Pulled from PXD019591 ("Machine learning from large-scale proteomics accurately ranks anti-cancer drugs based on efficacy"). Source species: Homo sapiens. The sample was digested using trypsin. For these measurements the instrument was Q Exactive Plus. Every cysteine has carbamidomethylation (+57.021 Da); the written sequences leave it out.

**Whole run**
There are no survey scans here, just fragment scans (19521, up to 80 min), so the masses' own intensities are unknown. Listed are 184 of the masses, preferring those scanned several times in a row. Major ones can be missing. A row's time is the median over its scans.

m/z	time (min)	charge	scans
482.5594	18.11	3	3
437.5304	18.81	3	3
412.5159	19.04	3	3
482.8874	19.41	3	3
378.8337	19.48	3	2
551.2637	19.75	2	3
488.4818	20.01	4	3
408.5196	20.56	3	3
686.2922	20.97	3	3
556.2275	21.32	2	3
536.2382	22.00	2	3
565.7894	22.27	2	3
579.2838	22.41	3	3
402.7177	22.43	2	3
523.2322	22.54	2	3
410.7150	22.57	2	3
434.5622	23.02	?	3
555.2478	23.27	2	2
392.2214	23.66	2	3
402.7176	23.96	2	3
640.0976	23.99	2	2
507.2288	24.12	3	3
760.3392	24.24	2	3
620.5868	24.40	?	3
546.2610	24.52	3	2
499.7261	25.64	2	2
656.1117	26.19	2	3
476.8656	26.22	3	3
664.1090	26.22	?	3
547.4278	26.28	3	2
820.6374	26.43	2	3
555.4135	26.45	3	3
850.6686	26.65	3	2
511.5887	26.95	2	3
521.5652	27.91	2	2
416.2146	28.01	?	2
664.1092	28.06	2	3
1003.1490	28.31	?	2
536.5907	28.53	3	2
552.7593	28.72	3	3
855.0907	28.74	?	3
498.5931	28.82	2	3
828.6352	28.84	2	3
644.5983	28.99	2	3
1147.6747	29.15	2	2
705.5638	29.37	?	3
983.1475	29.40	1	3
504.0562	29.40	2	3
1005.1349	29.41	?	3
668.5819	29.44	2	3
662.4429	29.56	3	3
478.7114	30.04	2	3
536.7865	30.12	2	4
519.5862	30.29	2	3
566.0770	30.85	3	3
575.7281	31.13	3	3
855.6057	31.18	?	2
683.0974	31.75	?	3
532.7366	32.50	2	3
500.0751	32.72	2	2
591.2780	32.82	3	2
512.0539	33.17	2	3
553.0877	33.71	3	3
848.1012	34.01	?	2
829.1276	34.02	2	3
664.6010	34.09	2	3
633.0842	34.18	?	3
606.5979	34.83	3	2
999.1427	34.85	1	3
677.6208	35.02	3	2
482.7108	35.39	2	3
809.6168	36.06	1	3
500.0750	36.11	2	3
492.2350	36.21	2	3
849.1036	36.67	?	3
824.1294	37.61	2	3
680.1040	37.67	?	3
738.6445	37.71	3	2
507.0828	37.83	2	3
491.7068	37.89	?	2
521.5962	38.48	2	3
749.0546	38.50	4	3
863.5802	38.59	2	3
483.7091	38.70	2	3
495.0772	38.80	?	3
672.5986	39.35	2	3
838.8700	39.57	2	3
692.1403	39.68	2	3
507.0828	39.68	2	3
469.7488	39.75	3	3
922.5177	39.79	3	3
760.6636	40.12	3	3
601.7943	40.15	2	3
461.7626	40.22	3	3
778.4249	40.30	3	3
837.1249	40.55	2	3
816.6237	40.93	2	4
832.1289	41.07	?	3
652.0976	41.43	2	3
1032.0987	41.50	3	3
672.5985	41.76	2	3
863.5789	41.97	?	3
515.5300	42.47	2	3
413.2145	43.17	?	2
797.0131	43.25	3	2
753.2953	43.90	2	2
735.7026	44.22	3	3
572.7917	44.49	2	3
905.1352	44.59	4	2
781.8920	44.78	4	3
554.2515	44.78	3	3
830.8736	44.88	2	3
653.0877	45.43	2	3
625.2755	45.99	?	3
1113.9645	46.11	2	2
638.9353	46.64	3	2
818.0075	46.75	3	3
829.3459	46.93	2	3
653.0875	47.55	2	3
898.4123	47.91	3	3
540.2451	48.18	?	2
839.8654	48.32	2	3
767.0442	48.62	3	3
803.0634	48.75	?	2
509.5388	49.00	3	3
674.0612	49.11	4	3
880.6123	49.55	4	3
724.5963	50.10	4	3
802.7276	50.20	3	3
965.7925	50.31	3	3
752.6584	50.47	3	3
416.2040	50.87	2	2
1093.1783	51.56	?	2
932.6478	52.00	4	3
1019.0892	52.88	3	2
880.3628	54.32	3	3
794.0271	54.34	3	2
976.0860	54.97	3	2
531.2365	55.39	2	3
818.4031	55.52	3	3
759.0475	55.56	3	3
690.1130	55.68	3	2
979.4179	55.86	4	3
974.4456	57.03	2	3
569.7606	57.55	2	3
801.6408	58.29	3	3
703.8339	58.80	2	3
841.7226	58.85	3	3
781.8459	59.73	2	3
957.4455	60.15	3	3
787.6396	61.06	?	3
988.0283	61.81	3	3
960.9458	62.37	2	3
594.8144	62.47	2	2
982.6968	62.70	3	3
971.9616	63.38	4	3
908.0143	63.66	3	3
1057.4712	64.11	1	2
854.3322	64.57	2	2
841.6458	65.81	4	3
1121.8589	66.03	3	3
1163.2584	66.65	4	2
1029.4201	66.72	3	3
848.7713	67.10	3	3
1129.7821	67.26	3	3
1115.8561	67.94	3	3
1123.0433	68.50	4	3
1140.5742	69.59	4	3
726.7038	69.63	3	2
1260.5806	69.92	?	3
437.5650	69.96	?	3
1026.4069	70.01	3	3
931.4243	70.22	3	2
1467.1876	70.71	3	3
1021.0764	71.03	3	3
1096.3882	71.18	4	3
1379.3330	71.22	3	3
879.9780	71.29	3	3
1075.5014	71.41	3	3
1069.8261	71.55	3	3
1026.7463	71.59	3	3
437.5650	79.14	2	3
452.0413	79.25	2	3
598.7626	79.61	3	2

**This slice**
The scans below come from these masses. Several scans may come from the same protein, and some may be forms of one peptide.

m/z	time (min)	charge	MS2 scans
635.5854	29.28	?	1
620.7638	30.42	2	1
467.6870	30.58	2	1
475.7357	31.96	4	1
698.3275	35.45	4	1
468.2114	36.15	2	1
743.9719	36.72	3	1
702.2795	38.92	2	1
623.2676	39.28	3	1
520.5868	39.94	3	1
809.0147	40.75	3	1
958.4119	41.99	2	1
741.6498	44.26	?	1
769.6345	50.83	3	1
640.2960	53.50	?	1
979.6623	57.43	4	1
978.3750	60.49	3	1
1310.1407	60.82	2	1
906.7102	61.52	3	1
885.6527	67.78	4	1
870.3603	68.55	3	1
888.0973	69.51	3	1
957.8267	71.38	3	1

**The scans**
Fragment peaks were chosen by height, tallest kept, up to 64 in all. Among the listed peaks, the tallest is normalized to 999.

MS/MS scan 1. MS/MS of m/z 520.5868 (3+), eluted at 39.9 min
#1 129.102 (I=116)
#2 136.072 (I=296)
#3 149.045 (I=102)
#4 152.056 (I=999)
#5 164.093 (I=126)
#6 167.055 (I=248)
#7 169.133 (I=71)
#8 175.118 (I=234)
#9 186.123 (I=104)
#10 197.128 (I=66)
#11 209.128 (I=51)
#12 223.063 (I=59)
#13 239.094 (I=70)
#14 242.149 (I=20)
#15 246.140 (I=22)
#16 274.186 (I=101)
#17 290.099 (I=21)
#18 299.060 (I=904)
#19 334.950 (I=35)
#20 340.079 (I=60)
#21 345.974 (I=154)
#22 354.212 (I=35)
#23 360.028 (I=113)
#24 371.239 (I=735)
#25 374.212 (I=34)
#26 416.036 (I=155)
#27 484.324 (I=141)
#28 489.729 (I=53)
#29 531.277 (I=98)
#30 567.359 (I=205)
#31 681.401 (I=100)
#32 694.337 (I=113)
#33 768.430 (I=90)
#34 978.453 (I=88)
Marked peaks: y1 at 175.12; y2 at 274.19; y3 at 371.24; y3 2+ at 186.12; y4 at 484.32; b5 at 531.28; b6 at 694.34; y3-NH3 at 354.21; y5-H3PO4 at 567.36; y6-H3PO4 at 681.40; y7-H3PO4 at 768.43; b9-H3PO4 at 978.45; b9-H3PO4 2+ at 489.73; internal SDS at 290.10
Peptide candidates: {"KLSDSYSNT[Phospho]LPVR": "fairly high", "KLSDSYS[Phospho]NTLPVR": "very low"}
Too few site-determining ions to place the modification firmly.
Source protein: BAR/IMD domain-containing adapter protein 2 (BAIAP2, Q9UQB8)

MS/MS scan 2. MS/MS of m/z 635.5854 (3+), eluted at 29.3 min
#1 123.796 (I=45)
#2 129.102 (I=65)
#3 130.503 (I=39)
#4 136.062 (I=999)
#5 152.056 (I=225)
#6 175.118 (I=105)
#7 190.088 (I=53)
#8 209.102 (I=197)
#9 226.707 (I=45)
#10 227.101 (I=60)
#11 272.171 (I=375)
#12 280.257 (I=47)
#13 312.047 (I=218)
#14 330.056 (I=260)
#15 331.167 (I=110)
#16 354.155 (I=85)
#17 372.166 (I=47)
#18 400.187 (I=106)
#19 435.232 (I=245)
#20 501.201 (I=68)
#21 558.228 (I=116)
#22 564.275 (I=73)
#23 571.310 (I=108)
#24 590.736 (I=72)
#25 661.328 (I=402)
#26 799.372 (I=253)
Marked peaks: y1 at 175.12; y2 at 272.17; y3 at 435.23; y4 at 564.28; y5 at 661.33; y5 2+ at 331.17; b2 at 209.10; b3 at 372.17; b5 at 558.23; b3-H2O at 354.16; internal PE at 227.10
Peptide candidates: {"HAYEGSSSGNSS[Phospho]PEYPR": "low", "HAYEGSSSGNS[Phospho]SPEYPR": "very low", "HAYEGSSS[Phospho]GNSSPEYPR": "very low", "HAYEGSS[Phospho]SGNSSPEYPR": "very low"}
Too few site-determining ions to place the modification firmly.
Source protein: Collagen alpha-1(XVII) chain (COL17A1, Q9UMD9)

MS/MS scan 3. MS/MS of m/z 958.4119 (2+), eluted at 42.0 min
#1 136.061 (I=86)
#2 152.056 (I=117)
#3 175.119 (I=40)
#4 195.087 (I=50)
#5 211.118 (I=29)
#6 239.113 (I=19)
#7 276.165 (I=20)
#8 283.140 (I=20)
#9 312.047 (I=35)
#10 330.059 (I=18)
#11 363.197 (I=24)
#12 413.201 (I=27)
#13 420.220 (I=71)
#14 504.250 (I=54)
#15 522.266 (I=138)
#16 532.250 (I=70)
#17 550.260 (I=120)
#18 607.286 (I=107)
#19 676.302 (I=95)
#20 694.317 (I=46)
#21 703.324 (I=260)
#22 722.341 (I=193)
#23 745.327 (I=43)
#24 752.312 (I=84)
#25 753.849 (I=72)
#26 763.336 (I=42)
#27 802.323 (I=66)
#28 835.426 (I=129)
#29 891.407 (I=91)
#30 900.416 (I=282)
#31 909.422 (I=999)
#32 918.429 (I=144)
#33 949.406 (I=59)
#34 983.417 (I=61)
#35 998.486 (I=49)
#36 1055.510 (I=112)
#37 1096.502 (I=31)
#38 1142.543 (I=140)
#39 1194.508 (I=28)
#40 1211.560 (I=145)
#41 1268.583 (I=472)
Marked peaks: y1 at 175.12; y2 at 276.17; y3 at 363.20; y4 at 420.22; y7 at 722.34; y8 at 835.43; y9 at 998.49; y10 at 1055.51; y11 at 1142.54; y14 2+ at 752.31; b4 at 413.20; b5 at 550.26; b6 at 607.29; y12-H3PO4 at 1211.56; y13-H3PO4 at 1268.58; y14-H3PO4 2+ at 703.32; y15-H3PO4 2+ at 753.85; b5-H2O at 532.25; b7-H3PO4 at 676.30; b8-H3PO4 at 763.34; b10-H3PO4 at 983.42; b11-H3PO4 at 1096.50; a5 at 522.27; prec-H3PO4 2+ at 909.42; prec-H2O 2+ at 949.41; internal HG at 195.09; internal TH-CO at 211.12; internal TH at 239.11
Peptide candidates: {"[Gln->pyro-Glu]-QSLTHGS[Phospho]SGYINSTGSTR": "fairly high", "[Gln->pyro-Glu]-QSLTHGSS[Phospho]GYINSTGSTR": "very low"}
Too few site-determining ions to place the modification firmly.
Source protein: Collagen alpha-1(XVII) chain (COL17A1, Q9UMD9)

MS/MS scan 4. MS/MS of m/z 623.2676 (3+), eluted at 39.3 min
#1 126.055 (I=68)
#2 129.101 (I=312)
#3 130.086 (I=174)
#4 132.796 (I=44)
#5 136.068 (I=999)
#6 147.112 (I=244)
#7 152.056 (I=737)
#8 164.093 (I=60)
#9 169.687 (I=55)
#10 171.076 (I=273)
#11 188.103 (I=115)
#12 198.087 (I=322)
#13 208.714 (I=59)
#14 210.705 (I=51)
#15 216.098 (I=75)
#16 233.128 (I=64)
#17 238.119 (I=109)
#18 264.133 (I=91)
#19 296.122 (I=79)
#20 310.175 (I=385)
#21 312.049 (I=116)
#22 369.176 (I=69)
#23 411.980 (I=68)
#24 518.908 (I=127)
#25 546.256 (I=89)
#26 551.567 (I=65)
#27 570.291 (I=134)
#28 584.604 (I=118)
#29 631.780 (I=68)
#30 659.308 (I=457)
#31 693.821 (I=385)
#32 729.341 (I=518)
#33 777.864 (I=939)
Marked peaks: y1 at 147.11; y2 at 310.18; y4 at 570.29; y8 2+ at 546.26; y10 2+ at 659.31; y13 3+ at 551.57; b2 at 216.10; y1-H2O at 129.10; y1-NH3 at 130.09; y11-H3PO4 2+ at 693.82; y12-H3PO4 2+ at 729.34; y13-H3PO4 2+ at 777.86; b2-H2O at 198.09; b3-NH3 at 296.12; a2 at 188.10
Peptide candidates: {"QSPAS[Phospho]PERDYSPYYK": "high"}
Source protein: Keratin, type I cytoskeletal 13 (KRT13, P13646) (or a close relative), a common contaminant

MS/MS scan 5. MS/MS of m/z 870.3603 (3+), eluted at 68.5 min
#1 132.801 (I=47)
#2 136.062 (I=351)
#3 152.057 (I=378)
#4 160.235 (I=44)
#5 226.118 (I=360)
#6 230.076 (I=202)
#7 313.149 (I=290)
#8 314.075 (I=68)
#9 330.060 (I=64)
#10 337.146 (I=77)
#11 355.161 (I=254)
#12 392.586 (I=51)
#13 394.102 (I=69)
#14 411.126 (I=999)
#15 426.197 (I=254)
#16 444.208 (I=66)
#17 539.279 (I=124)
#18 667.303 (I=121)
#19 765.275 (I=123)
Marked peaks: y2 at 314.08; y3 at 411.13; y6 at 765.28; b2 at 230.08; b4 at 444.21; y3-H3PO4 at 313.15; y3-NH3 at 394.10; y6-H3PO4 at 667.30; b4-H2O at 426.20; b5-H2O at 539.28; internal PQ at 226.12; internal PQE at 355.16
Peptide candidates: {"DNLTLWTADNAGEEGGEAPQEPQS[Phospho]": "low"}
Source protein: 14-3-3 protein sigma (SFN, P31947), if the peptide is right

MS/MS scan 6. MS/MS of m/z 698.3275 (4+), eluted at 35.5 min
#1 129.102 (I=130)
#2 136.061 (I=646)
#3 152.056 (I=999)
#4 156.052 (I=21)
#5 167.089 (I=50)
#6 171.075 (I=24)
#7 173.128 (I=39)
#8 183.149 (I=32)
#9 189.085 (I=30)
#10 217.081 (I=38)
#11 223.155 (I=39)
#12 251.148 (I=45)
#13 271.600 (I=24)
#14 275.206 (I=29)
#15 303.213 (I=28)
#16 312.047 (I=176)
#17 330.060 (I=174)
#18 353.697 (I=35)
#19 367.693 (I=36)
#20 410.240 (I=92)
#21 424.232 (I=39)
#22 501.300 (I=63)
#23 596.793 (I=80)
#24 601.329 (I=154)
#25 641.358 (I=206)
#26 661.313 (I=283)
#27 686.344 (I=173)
Marked peaks: y2 at 275.21; y4 at 501.30; b2 at 251.15; b6 2+ at 367.69; b7 2+ at 424.23; b10 2+ at 596.79; b11 2+ at 661.31; y1-H2O at 129.10; y6-H3PO4 at 641.36; y13-H3PO4 2+ at 686.34; a2 at 223.16
Peptide candidates: {"HIKEEPLSEEEPCTSTAIAS[Phospho]PEKK": "fairly high"}
Source protein: Nucleolar protein 58 (NOP58, Q9Y2X3)

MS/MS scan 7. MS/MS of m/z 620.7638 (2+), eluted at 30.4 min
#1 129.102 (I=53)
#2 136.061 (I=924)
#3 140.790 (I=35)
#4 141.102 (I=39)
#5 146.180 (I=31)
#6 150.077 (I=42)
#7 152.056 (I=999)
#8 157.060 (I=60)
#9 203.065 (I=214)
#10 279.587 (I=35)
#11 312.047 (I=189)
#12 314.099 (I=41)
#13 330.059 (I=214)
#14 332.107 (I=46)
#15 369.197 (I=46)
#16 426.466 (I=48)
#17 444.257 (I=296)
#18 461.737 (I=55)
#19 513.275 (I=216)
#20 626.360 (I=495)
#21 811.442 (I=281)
Marked peaks: y4 at 444.26; b2 at 203.07; b3 at 332.11; y5-H3PO4 at 513.28; y6-H3PO4 at 626.36; y8-H3PO4 at 811.44; b3-H2O at 314.10
Peptide candidates: {"SDEGQLS[Phospho]PATR": "high"}
Source protein: Plectin (PLEC, Q15149)

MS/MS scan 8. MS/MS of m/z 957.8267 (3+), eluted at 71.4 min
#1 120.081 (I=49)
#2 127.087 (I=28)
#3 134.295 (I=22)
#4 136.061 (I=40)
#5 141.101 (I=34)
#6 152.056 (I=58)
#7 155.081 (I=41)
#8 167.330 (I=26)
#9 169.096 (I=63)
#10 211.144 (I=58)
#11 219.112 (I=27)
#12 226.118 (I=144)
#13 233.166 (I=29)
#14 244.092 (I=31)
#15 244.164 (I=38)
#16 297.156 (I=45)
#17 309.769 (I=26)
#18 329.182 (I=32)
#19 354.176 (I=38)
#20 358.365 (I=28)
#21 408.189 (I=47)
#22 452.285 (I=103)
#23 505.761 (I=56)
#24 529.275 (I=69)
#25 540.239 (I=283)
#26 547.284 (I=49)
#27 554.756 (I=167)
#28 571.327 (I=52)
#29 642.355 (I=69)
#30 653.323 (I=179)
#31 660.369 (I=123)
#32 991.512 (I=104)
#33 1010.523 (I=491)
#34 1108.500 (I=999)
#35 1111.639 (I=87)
Marked peaks: y2 at 244.16; y11 at 1108.50; y11 2+ at 554.76; b7 at 660.37; b11 at 1111.64; y11-H3PO4 at 1010.52; y11-H3PO4 2+ at 505.76; b6-H2O at 571.33; b7-H2O at 642.36; a2 at 233.17; internal PG-CO at 127.09; internal AP-CO at 141.10; internal PG at 155.08; internal AP at 169.10; internal PL at 211.14; internal FA at 219.11; internal QP at 226.12; internal GGE at 244.09; internal PGAA at 297.16; internal AGSL at 329.18; internal QPGA at 354.18; internal PLLQ at 452.29; F immonium at 120.08
Peptide candidates: {"LFAGSLAPLLQPGAAGGEIPAVQASSGS[Phospho]PK": "low", "LFAGSLAPLLQPGAAGGEIPAVQASS[Phospho]GSPK": "very low", "LFAGSLAPLLQPGAAGGEIPAVQAS[Phospho]SGSPK": "very low"}
Too few site-determining ions to place the modification firmly.
Source protein: Transforming acidic coiled-coil-containing protein 2 (TACC2, O95359), if the peptide is right

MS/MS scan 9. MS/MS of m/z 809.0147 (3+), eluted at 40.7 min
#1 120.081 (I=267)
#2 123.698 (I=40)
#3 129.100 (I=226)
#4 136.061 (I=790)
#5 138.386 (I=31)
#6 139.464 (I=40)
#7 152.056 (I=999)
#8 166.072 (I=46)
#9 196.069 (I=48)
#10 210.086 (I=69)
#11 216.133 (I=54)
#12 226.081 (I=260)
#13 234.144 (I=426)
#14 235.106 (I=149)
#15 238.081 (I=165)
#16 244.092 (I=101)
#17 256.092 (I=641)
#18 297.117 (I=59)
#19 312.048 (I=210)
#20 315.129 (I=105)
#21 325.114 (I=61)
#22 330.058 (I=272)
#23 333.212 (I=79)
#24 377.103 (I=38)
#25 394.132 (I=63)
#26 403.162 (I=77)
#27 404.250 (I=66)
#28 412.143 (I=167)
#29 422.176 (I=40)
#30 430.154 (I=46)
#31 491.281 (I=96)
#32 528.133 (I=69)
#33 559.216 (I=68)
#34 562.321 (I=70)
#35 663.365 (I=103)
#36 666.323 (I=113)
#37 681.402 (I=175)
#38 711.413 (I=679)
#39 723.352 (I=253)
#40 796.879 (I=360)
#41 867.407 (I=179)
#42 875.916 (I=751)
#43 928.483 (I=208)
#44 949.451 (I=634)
Marked peaks: y2 at 234.14; y3 at 333.21; y4 at 404.25; y5 at 491.28; y6 at 562.32; y7 at 663.37; y9 at 928.48; y13 2+ at 666.32; y14 2+ at 723.35; y15 2+ at 796.88; y17 2+ at 875.92; y18 2+ at 949.45; b5 at 528.13; y1-H2O at 129.10; y2-H2O at 216.13; y17-NH3 2+ at 867.41; b3-H3PO4 at 244.09; b4-H3PO4 at 315.13; b5-H3PO4 at 430.15; F immonium at 120.08
Peptide candidates: {"S[Phospho]SSADFGTFNTSQSHQTASAVSK": "low", "SS[Phospho]SADFGTFNTSQSHQTASAVSK": "very low", "SSS[Phospho]ADFGTFNTSQSHQTASAVSK": "very low"}
Too few site-determining ions to place the modification firmly.
Source protein: Arf-GAP domain and FG repeat-containing protein 1 (AGFG1, P52594)

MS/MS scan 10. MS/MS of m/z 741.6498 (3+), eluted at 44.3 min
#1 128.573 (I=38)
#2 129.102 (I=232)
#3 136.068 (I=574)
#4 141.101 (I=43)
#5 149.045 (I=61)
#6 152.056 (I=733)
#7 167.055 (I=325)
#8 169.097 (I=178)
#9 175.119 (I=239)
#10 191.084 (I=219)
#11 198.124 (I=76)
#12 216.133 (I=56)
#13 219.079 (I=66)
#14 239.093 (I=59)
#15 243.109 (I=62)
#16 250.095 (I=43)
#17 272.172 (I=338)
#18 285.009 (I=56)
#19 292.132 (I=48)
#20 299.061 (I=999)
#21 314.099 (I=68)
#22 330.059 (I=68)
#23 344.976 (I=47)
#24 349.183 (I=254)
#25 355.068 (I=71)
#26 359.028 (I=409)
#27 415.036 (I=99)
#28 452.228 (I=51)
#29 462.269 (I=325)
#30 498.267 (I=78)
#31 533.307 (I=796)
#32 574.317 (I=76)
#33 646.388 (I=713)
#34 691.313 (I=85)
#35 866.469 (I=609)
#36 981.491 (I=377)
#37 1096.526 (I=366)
Marked peaks: y1 at 175.12; y3 at 349.18; y4 at 462.27; y5 at 533.31; y6 at 646.39; y8 at 866.47; y9 at 981.49; y10 at 1096.53; b2-H3PO4 at 198.12; internal SM-CO at 191.08; internal SM at 219.08; internal QN at 243.11
Peptide candidates: {"KS[Phospho]SMDGAQNQDDGYLALSSR": "low", "KSS[Phospho]MDGAQNQDDGYLALSSR": "low"}
Too few site-determining ions to place the modification firmly.
Source protein: Neuron navigator 2 (NAV2, Q8IVL1)

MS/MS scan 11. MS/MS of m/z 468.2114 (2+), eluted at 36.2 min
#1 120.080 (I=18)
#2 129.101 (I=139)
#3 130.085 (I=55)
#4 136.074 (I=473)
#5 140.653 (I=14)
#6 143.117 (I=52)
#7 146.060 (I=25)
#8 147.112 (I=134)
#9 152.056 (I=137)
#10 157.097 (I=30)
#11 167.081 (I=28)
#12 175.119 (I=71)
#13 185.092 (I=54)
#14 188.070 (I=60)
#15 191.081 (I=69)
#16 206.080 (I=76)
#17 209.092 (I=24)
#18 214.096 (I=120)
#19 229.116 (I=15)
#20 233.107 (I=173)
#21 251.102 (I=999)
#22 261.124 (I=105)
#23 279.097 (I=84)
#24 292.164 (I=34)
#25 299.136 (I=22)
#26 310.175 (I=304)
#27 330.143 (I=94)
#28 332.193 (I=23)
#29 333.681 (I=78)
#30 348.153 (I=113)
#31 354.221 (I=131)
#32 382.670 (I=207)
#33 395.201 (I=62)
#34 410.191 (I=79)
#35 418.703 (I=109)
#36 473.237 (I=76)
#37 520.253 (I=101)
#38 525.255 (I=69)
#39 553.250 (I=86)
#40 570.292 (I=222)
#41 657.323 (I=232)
Relative to scan 4, the neutral mass is about 932.37 Da lighter. Shared peaks include scan 4's y1, y2 and y4.
Marked peaks: y1 at 147.11; y2 at 310.18; y3 at 473.24; y4 at 570.29; y5 at 657.32; b2 at 279.10; y1-H2O at 129.10; y1-NH3 at 130.09; y2-H2O at 292.16; a2 at 251.10; internal SP-CO at 157.10; internal SP-H2O at 167.08; internal SP at 185.09; internal PY at 261.12; internal YSP-H2O at 330.14; internal YSP at 348.15; Y immonium at 136.07
Peptide candidates: {"DYSPYYK": "high"}
Source protein: Keratin, type I cytoskeletal 13 (KRT13, P13646) (or a close relative), a common contaminant

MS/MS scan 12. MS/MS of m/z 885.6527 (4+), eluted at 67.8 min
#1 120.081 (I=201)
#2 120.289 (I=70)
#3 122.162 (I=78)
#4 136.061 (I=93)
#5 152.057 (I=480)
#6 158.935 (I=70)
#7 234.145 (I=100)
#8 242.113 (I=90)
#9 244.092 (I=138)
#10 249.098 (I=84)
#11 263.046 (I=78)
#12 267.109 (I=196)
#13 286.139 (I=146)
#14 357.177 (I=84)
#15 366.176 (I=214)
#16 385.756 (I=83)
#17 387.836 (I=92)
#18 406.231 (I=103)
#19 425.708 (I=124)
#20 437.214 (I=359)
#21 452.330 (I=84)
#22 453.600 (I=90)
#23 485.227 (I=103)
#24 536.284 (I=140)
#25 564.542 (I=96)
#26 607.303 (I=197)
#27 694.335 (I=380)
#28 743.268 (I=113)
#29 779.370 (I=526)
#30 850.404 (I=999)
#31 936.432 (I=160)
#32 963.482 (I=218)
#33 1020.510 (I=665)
Marked peaks: y2 at 234.15; y4 at 406.23; y7 at 607.30; y8 at 694.34; y10 at 936.43; b2 at 267.11; b3 at 366.18; b4 at 437.21; b5 at 536.28; b7 at 779.37; b8 at 850.40; b8 2+ at 425.71; b9 at 963.48; b10 at 1020.51; b2-H2O at 249.10; internal EN at 244.09; internal GLD at 286.14; internal LDQ at 357.18; F immonium at 120.08
Peptide candidates: {"[Acetyl]-SHVAVENALGLDQQFAGLDLNS[Phospho]SDNQSGGSTASK": "low", "[Acetyl]-SHVAVENALGLDQQFAGLDLNSS[Phospho]DNQSGGSTASK": "very low"}
Too few site-determining ions to place the modification firmly.
Source protein: ATP-dependent RNA helicase DDX3X (DDX3X, O00571)

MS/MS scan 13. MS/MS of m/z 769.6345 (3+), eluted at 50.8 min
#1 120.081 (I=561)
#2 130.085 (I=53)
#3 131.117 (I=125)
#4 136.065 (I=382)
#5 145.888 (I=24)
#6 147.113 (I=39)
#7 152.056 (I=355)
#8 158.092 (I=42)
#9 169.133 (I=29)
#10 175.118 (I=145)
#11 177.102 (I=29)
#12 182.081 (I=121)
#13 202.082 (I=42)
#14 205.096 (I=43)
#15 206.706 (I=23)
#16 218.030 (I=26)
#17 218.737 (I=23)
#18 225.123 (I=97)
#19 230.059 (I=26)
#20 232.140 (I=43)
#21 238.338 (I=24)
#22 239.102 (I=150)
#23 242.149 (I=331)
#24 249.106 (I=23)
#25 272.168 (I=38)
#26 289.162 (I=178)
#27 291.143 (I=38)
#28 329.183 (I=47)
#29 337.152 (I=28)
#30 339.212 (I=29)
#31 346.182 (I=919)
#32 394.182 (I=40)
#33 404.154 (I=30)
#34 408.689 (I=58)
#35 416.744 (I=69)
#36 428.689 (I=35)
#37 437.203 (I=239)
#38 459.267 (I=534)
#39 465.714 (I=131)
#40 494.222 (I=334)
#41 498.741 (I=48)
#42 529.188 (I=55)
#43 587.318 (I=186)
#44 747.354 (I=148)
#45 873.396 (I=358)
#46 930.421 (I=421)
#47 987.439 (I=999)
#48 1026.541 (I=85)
Marked peaks: y1 at 175.12; y2 at 232.14; y3 at 289.16; y4 at 346.18; y5 at 459.27; y6 at 587.32; y7 at 747.35; b2 at 242.15; b3 at 329.18; y1-NH3 at 158.09; y8-H3PO4 2+ at 408.69; y9-H3PO4 at 873.40; y9-H3PO4 2+ at 437.20; y10-H3PO4 at 930.42; y10-H3PO4 2+ at 465.71; y11-H3PO4 at 987.44; y11-H3PO4 2+ at 494.22; b2-NH3 at 225.12; internal GF-CO at 177.10; internal GF at 205.10; F immonium at 120.08
Peptide candidates: {"LQSS[Phospho]SASYGGGFGGGS[Phospho]CQLGGGR": "very low", "LQSSS[Phospho]ASYGGGFGGGS[Phospho]CQLGGGR": "very low", "LQSSSAS[Phospho]YGGGFGGGS[Phospho]CQLGGGR": "very low", "LQS[Phospho]SSASYGGGFGGGS[Phospho]CQLGGGR": "very low"}
Too few site-determining ions to place the modification firmly.
Source protein: Keratin, type I cytoskeletal 13 (KRT13, P13646) (or a close relative), a common contaminant

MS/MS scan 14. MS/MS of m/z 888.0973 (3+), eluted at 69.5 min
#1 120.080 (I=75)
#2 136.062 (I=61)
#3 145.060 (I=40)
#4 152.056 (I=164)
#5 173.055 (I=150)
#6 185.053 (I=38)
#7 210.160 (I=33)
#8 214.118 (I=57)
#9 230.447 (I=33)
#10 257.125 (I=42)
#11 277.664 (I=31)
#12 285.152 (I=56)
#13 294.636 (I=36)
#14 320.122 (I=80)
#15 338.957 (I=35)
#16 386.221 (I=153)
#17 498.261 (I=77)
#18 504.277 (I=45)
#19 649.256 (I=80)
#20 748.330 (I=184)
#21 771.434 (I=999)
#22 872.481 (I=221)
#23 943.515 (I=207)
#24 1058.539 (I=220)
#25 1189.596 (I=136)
Marked peaks: y4 at 504.28; y7 at 771.43; y7 2+ at 386.22; y8 at 872.48; y9 at 943.52; y10 at 1058.54; y11 at 1189.60; b1 at 173.06; b2 at 320.12; b5 at 649.26; b6 at 748.33; a1 at 145.06; internal VN at 214.12; F immonium at 120.08
Peptide candidates: {"[Carbamyl]-EFSNQVVGQVNVEMDATPGIDLTR": "low"}
Source protein: Keratin, type I cytoskeletal 13 (KRT13, P13646) (or a close relative), a common contaminant, if the peptide is right

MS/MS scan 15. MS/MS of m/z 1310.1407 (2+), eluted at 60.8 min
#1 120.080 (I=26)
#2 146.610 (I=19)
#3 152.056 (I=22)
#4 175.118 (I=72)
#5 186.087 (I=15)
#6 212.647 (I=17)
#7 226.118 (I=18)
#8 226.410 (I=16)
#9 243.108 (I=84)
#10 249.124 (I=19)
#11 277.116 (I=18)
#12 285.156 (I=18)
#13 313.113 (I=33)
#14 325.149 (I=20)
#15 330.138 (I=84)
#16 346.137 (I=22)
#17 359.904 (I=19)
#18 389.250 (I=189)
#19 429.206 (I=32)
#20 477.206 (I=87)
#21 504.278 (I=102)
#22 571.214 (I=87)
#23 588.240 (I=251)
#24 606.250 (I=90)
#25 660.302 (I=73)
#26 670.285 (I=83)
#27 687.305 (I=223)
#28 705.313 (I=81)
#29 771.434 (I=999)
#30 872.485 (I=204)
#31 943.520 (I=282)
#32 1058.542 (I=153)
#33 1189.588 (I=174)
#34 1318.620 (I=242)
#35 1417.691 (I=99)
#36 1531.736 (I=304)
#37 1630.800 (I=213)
Marked peaks: y1 at 175.12; y3 at 389.25; y4 at 504.28; y7 at 771.43; y8 at 872.49; y9 at 943.52; y10 at 1058.54; y11 at 1189.59; y12 at 1318.62; y13 at 1417.69; y14 at 1531.74; y15 at 1630.80; b2 at 277.12; b5 at 606.25; b6 at 705.31; b3-H2O at 346.14; b5-H2O at 588.24; b6-H2O at 687.31; a2 at 249.12; internal GQ at 186.09; internal NQ at 243.11; internal VGQ at 285.16; internal SNQ at 330.14; internal SNQV at 429.21; internal FSNQ at 477.21; F immonium at 120.08
Peptide candidates: {"EFSNQVVGQVNVEMDATPGIDLTR": "high"}
Source protein: Keratin, type I cytoskeletal 13 (KRT13, P13646) (or a close relative), a common contaminant

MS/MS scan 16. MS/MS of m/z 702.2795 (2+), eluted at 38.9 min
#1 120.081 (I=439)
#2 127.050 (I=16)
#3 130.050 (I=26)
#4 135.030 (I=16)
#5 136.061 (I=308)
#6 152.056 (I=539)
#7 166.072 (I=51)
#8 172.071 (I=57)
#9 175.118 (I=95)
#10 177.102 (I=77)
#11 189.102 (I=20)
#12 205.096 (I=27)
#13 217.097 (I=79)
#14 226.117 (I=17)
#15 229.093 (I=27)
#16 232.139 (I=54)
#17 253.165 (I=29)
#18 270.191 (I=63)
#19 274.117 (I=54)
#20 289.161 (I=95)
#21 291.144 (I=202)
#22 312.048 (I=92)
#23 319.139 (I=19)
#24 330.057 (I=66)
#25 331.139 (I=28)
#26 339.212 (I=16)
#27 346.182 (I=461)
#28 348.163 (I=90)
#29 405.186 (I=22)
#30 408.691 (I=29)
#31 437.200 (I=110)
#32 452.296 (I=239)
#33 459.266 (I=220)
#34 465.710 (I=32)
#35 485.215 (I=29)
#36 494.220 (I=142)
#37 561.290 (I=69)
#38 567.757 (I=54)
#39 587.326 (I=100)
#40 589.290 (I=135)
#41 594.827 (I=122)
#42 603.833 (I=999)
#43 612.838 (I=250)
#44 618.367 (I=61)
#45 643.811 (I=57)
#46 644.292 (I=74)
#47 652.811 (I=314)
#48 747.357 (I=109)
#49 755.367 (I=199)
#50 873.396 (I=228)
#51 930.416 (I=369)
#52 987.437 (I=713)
Marked peaks: y1 at 175.12; y2 at 232.14; y3 at 289.16; y4 at 346.18; y5 at 459.27; y6 at 587.33; y7 at 747.36; b3 at 172.07; b4 at 319.14; y8-H3PO4 2+ at 408.69; y9-H3PO4 at 873.40; y9-H3PO4 2+ at 437.20; y10-H3PO4 at 930.42; y10-H3PO4 2+ at 465.71; y11-H3PO4 at 987.44; y11-H3PO4 2+ at 494.22; y12-H3PO4 2+ at 567.76; a4 at 291.14; internal GF-CO at 177.10; internal GF at 205.10; F immonium at 120.08
Peptide candidates: {"GGGFGGGS[Phospho]CQLGGGR": "high"}
Source protein: Keratin, type I cytoskeletal 13 (KRT13, P13646) (or a close relative), a common contaminant

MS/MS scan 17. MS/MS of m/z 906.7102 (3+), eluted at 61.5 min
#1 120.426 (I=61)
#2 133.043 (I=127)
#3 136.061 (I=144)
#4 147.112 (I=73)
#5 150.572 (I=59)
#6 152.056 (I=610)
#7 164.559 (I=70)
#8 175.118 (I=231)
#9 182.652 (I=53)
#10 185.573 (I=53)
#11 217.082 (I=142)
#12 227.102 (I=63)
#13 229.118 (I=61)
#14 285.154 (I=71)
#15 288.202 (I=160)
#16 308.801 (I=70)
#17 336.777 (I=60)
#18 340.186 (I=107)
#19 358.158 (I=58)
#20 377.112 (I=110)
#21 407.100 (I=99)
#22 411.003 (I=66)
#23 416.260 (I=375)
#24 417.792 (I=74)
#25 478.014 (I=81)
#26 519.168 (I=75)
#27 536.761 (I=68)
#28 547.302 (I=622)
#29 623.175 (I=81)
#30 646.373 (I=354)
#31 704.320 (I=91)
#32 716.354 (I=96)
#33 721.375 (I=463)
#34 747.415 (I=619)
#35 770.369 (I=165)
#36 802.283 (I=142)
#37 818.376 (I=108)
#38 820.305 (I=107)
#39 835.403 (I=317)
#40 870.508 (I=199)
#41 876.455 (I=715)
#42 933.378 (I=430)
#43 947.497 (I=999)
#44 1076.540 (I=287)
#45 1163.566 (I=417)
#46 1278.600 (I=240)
Marked peaks: y1 at 175.12; y2 at 288.20; y3 at 416.26; y4 at 547.30; y5 at 646.37; y6 at 747.42; y7 at 876.46; y8 at 947.50; y9 at 1076.54; y10 at 1163.57; y11 at 1278.60; b7 at 820.31; b8 at 933.38; b7-H2O at 802.28; b8-H3PO4 at 835.40; internal SE at 217.08; internal SEC at 377.11; C(cam) immonium at 133.04
Peptide candidates: {"NSHS[Phospho]NSLISECMDSEAETVMQLR": "low", "NS[Phospho]HSNSLISECMDSEAETVMQLR": "low", "NSHSNS[Phospho]LISECMDSEAETVMQLR": "very low"}
Too few site-determining ions to place the modification firmly.
Source protein: Neuron navigator 2 (NAV2, Q8IVL1)

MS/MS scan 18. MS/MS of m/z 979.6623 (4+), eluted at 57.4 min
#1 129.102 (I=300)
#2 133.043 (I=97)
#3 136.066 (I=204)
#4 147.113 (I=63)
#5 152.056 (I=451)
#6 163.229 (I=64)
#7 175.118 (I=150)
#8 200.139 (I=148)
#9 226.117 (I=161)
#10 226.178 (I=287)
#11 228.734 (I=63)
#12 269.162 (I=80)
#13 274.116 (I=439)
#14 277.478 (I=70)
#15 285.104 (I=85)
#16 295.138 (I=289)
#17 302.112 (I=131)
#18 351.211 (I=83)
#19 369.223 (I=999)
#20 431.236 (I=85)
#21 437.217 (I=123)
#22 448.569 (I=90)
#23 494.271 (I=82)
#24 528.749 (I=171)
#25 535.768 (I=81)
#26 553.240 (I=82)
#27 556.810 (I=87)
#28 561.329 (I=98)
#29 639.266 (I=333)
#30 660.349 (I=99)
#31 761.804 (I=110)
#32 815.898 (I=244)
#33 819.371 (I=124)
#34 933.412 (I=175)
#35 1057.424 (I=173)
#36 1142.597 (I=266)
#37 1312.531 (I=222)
Marked peaks: y1 at 147.11; y3 at 431.24; y6 at 819.37; y7 at 933.41; y10 at 1312.53; b2 at 200.14; b16 3+ at 639.27; y1-H2O at 129.10; b3-H3PO4 at 269.16; b5-H3PO4 at 494.27; b18-H2O 2+ at 1057.42; C(cam) immonium at 133.04
Peptide candidates: {"AKS[Phospho]PQPPVEEEDEHFDDTVVCLDTYNCDLHFK via the M+1 peak": "fairly high"}
Source protein: Heterogeneous nuclear ribonucleoprotein U (HNRNPU, Q00839)

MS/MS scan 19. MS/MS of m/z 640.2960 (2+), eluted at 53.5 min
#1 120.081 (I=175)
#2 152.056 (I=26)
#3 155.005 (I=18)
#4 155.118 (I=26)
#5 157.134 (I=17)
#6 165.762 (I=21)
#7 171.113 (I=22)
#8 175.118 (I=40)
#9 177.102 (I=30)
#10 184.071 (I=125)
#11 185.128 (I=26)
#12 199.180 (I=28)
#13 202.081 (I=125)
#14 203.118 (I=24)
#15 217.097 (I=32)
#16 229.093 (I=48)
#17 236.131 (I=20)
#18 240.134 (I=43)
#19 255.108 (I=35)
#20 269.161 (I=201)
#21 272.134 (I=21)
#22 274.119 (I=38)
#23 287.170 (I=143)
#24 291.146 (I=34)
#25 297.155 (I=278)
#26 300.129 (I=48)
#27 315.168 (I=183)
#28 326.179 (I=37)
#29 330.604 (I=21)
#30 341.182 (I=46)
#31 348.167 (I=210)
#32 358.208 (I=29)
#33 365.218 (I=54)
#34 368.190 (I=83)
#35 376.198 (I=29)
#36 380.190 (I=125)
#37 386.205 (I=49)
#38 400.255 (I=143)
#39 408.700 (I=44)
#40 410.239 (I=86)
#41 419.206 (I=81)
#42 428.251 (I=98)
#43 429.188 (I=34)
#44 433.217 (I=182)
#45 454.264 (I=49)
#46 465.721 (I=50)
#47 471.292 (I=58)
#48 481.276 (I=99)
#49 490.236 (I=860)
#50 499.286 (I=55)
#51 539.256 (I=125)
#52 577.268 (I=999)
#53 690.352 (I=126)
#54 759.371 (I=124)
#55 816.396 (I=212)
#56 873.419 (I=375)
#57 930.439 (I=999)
Marked peaks: y1 at 175.12; y6 at 816.40; y6 2+ at 408.70; y7 at 873.42; b5 at 577.27; b7 2+ at 429.19; b7-H3PO4 at 759.37; b7-H3PO4 2+ at 380.19; F immonium at 120.08
Peptide candidates: {"KPT[Phospho]GLVT[Phospho]FTR": "medium", "KPT[Phospho]GLVTFT[Phospho]R": "very low"}
Too few site-determining ions to place the modification firmly.
Source protein: Poly(ADP-ribose) glycohydrolase (PARG, Q86W56)

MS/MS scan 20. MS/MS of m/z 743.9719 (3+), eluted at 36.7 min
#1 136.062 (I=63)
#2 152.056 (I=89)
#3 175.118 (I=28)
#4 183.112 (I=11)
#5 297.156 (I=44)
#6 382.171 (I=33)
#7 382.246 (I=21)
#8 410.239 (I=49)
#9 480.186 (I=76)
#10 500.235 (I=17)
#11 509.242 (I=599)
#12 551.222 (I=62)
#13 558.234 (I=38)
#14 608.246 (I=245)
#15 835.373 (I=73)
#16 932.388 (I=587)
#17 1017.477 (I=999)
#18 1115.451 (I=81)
Marked peaks: y1 at 175.12; b9 at 1115.45; b9 2+ at 558.23
Peptide candidates: {"KDLY[Phospho]EAIDSEGHSY[Phospho]MRR": "very low", "KDLY[Phospho]EAIDSEGHS[Phospho]YMRR": "very low", "KDLYEAIDS[Phospho]EGHSY[Phospho]MRR": "very low", "KDLYEAIDS[Phospho]EGHS[Phospho]YMRR": "very low"}
Too few site-determining ions to place the modification firmly.
Source protein: Small integral membrane protein 8 (SMIM8, Q96KF7), if the peptide is right

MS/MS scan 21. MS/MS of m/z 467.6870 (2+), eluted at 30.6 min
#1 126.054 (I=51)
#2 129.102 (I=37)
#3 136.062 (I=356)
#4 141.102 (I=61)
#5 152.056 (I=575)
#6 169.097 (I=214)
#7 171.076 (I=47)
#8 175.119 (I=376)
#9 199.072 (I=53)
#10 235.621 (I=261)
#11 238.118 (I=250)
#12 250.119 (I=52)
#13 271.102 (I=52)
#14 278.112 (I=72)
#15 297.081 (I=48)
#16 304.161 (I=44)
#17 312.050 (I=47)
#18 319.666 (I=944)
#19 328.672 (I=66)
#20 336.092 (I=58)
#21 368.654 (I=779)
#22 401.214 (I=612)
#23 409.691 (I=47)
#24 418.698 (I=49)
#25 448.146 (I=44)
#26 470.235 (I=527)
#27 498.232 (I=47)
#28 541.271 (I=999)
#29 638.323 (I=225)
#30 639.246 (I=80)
Marked peaks: y1 at 175.12; y2 at 304.16; y3 at 401.21; y5 at 639.25; y6 2+ at 368.65; b2 at 199.07; y4-H3PO4 at 470.24; y4-H3PO4 2+ at 235.62; y5-H3PO4 at 541.27; y6-H3PO4 at 638.32; y6-H3PO4 2+ at 319.67; b3-H2O at 278.11; a2 at 171.08; prec-H3PO4 2+ at 418.70; internal PA-CO at 141.10; internal PA at 169.10
Peptide candidates: {"[Gln->pyro-Glu]-QSPAS[Phospho]PER": "high"}
Source protein: Keratin, type I cytoskeletal 13 (KRT13, P13646) (or a close relative), a common contaminant

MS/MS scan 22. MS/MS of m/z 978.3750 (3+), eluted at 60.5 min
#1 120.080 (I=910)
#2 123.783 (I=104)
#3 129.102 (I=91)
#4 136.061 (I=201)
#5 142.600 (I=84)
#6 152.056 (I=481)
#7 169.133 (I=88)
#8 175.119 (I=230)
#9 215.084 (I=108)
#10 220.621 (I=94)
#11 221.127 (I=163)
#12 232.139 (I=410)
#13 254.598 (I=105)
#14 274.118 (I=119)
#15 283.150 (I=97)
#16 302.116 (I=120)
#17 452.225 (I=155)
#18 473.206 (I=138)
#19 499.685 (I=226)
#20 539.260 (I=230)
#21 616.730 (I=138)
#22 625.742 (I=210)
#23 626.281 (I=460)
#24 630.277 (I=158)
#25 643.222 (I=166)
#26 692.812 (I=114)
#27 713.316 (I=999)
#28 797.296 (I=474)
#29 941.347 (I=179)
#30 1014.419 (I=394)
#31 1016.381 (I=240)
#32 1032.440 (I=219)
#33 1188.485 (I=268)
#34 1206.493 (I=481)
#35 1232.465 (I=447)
Marked peaks: y1 at 175.12; y2 at 232.14; y4 at 452.23; y5 at 539.26; y6 at 626.28; y7 at 713.32; b5 at 643.22; b10 at 1016.38; b12 2+ at 625.74; y9-H3PO4 2+ at 473.21; y10-H3PO4 at 1032.44; y12-H3PO4 at 1206.49; b3-H3PO4 at 283.15; b7-H2O at 797.30; b9-H2O at 941.35; b10-H2O 2+ at 499.69; b12-H2O at 1232.47; b12-H2O 2+ at 616.73; b14-H3PO4 2+ at 692.81; F immonium at 120.08
Peptide candidates: {"RGS[Phospho]FDATGSGFSMTFSSSS[Phospho]YSSSGYGR": "low", "RGS[Phospho]FDATGSGFSMTFSSS[Phospho]SYSSSGYGR": "very low"}
Too few site-determining ions to place the modification firmly.
Source protein: Plectin (PLEC, Q15149)

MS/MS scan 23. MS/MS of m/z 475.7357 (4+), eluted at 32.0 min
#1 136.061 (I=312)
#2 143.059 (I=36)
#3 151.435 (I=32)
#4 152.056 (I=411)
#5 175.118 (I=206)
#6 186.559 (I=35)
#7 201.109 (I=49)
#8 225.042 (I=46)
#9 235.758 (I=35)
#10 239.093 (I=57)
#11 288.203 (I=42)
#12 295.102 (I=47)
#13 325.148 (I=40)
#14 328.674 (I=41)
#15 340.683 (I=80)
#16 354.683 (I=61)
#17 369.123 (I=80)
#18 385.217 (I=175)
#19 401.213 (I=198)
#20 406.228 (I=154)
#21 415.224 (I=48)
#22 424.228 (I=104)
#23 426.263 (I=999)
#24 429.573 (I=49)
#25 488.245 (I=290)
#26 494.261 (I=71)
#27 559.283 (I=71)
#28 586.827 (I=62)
Marked peaks: y1 at 175.12; y3 at 401.21; y3 2+ at 201.11; y4 at 488.25; y5 at 559.28; y6 2+ at 328.67; b3 at 385.22; b5 2+ at 354.68
Peptide candidates: {"IRDWHLKQS[Phospho]PASPER": "high"}
Source protein: Keratin, type I cytoskeletal 13 (KRT13, P13646) (or a close relative), a common contaminant

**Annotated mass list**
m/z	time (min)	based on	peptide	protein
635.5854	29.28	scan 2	HAYEGSSSGNSS[Phospho]PEYPR (site uncertain)	COL17A1
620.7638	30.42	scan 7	SDEGQLS[Phospho]PATR	PLEC
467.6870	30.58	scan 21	[Gln->pyro-Glu]-QSPAS[Phospho]PER	KRT13 (or a close relative), a contaminant
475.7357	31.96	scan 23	IRDWHLKQS[Phospho]PASPER	KRT13 (or a close relative), a contaminant
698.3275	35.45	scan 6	HIKEEPLSEEEPCTSTAIAS[Phospho]PEKK	NOP58
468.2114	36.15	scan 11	DYSPYYK	KRT13 (or a close relative), a contaminant
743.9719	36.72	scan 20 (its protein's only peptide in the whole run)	KDLY[Phospho]EAIDSEGHSY[Phospho]MRR (only a guess)	SMIM8, if the peptide is right (rests on one peptide)
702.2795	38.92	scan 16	GGGFGGGS[Phospho]CQLGGGR	KRT13 (or a close relative), a contaminant
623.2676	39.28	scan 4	QSPAS[Phospho]PERDYSPYYK	KRT13 (or a close relative), a contaminant
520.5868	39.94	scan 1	KLSDSYSNT[Phospho]LPVR (site uncertain)	BAIAP2
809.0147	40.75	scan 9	S[Phospho]SSADFGTFNTSQSHQTASAVSK (site uncertain)	AGFG1
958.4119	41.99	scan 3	[Gln->pyro-Glu]-QSLTHGS[Phospho]SGYINSTGSTR (site uncertain)	COL17A1
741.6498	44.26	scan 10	KS[Phospho]SMDGAQNQDDGYLALSSR (site uncertain)	NAV2
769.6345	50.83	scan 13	LQSS[Phospho]SASYGGGFGGGS[Phospho]CQLGGGR (site uncertain)	KRT13 (or a close relative), a contaminant
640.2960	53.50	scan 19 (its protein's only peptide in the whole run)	KPT[Phospho]GLVT[Phospho]FTR (site uncertain)	PARG (rests on one peptide)
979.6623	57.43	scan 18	AKS[Phospho]PQPPVEEEDEHFDDTVVCLDTYNCDLHFK via the M+1 peak	HNRNPU
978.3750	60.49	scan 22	RGS[Phospho]FDATGSGFSMTFSSSS[Phospho]YSSSGYGR (site uncertain)	PLEC
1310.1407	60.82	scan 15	EFSNQVVGQVNVEMDATPGIDLTR	KRT13 (or a close relative), a contaminant
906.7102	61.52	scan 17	NSHS[Phospho]NSLISECMDSEAETVMQLR (site uncertain)	NAV2
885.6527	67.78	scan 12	[Acetyl]-SHVAVENALGLDQQFAGLDLNS[Phospho]SDNQSGGSTASK (site uncertain)	DDX3X
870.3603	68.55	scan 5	DNLTLWTADNAGEEGGEAPQEPQS[Phospho] (uncertain)	SFN, if the peptide is right
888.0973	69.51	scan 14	[Carbamyl]-EFSNQVVGQVNVEMDATPGIDLTR (only a guess)	KRT13 (or a close relative), a contaminant, if the peptide is right
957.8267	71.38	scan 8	LFAGSLAPLLQPGAAGGEIPAVQASSGS[Phospho]PK (only a guess)	TACC2, if the peptide is right

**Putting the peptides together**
- Scans 2 and 3: 2 peptides of Collagen alpha-1(XVII) chain (COL17A1, Q9UMD9). These scans cover residues 55-72 and 107-123 of its 1497 residues.
- Scans 4, 11, 13, 15, 16, 21 and 23: 7 peptides of Keratin, type I cytoskeletal 13 (KRT13, P13646), a common contaminant. These scans cover residues 5-27, 136-157 and 249-272 of its 458 residues. Scan 14 may belong here too.
- Scans 7 and 22: 2 peptides of Plectin (PLEC, Q15149). These scans cover residues 714-724 and 4640-4666 of its 4684 residues.
- Scans 10 and 17: 2 peptides of Neuron navigator 2 (NAV2, Q8IVL1). These scans cover residues 1189-1208 and 1886-1908 of its 2488 residues.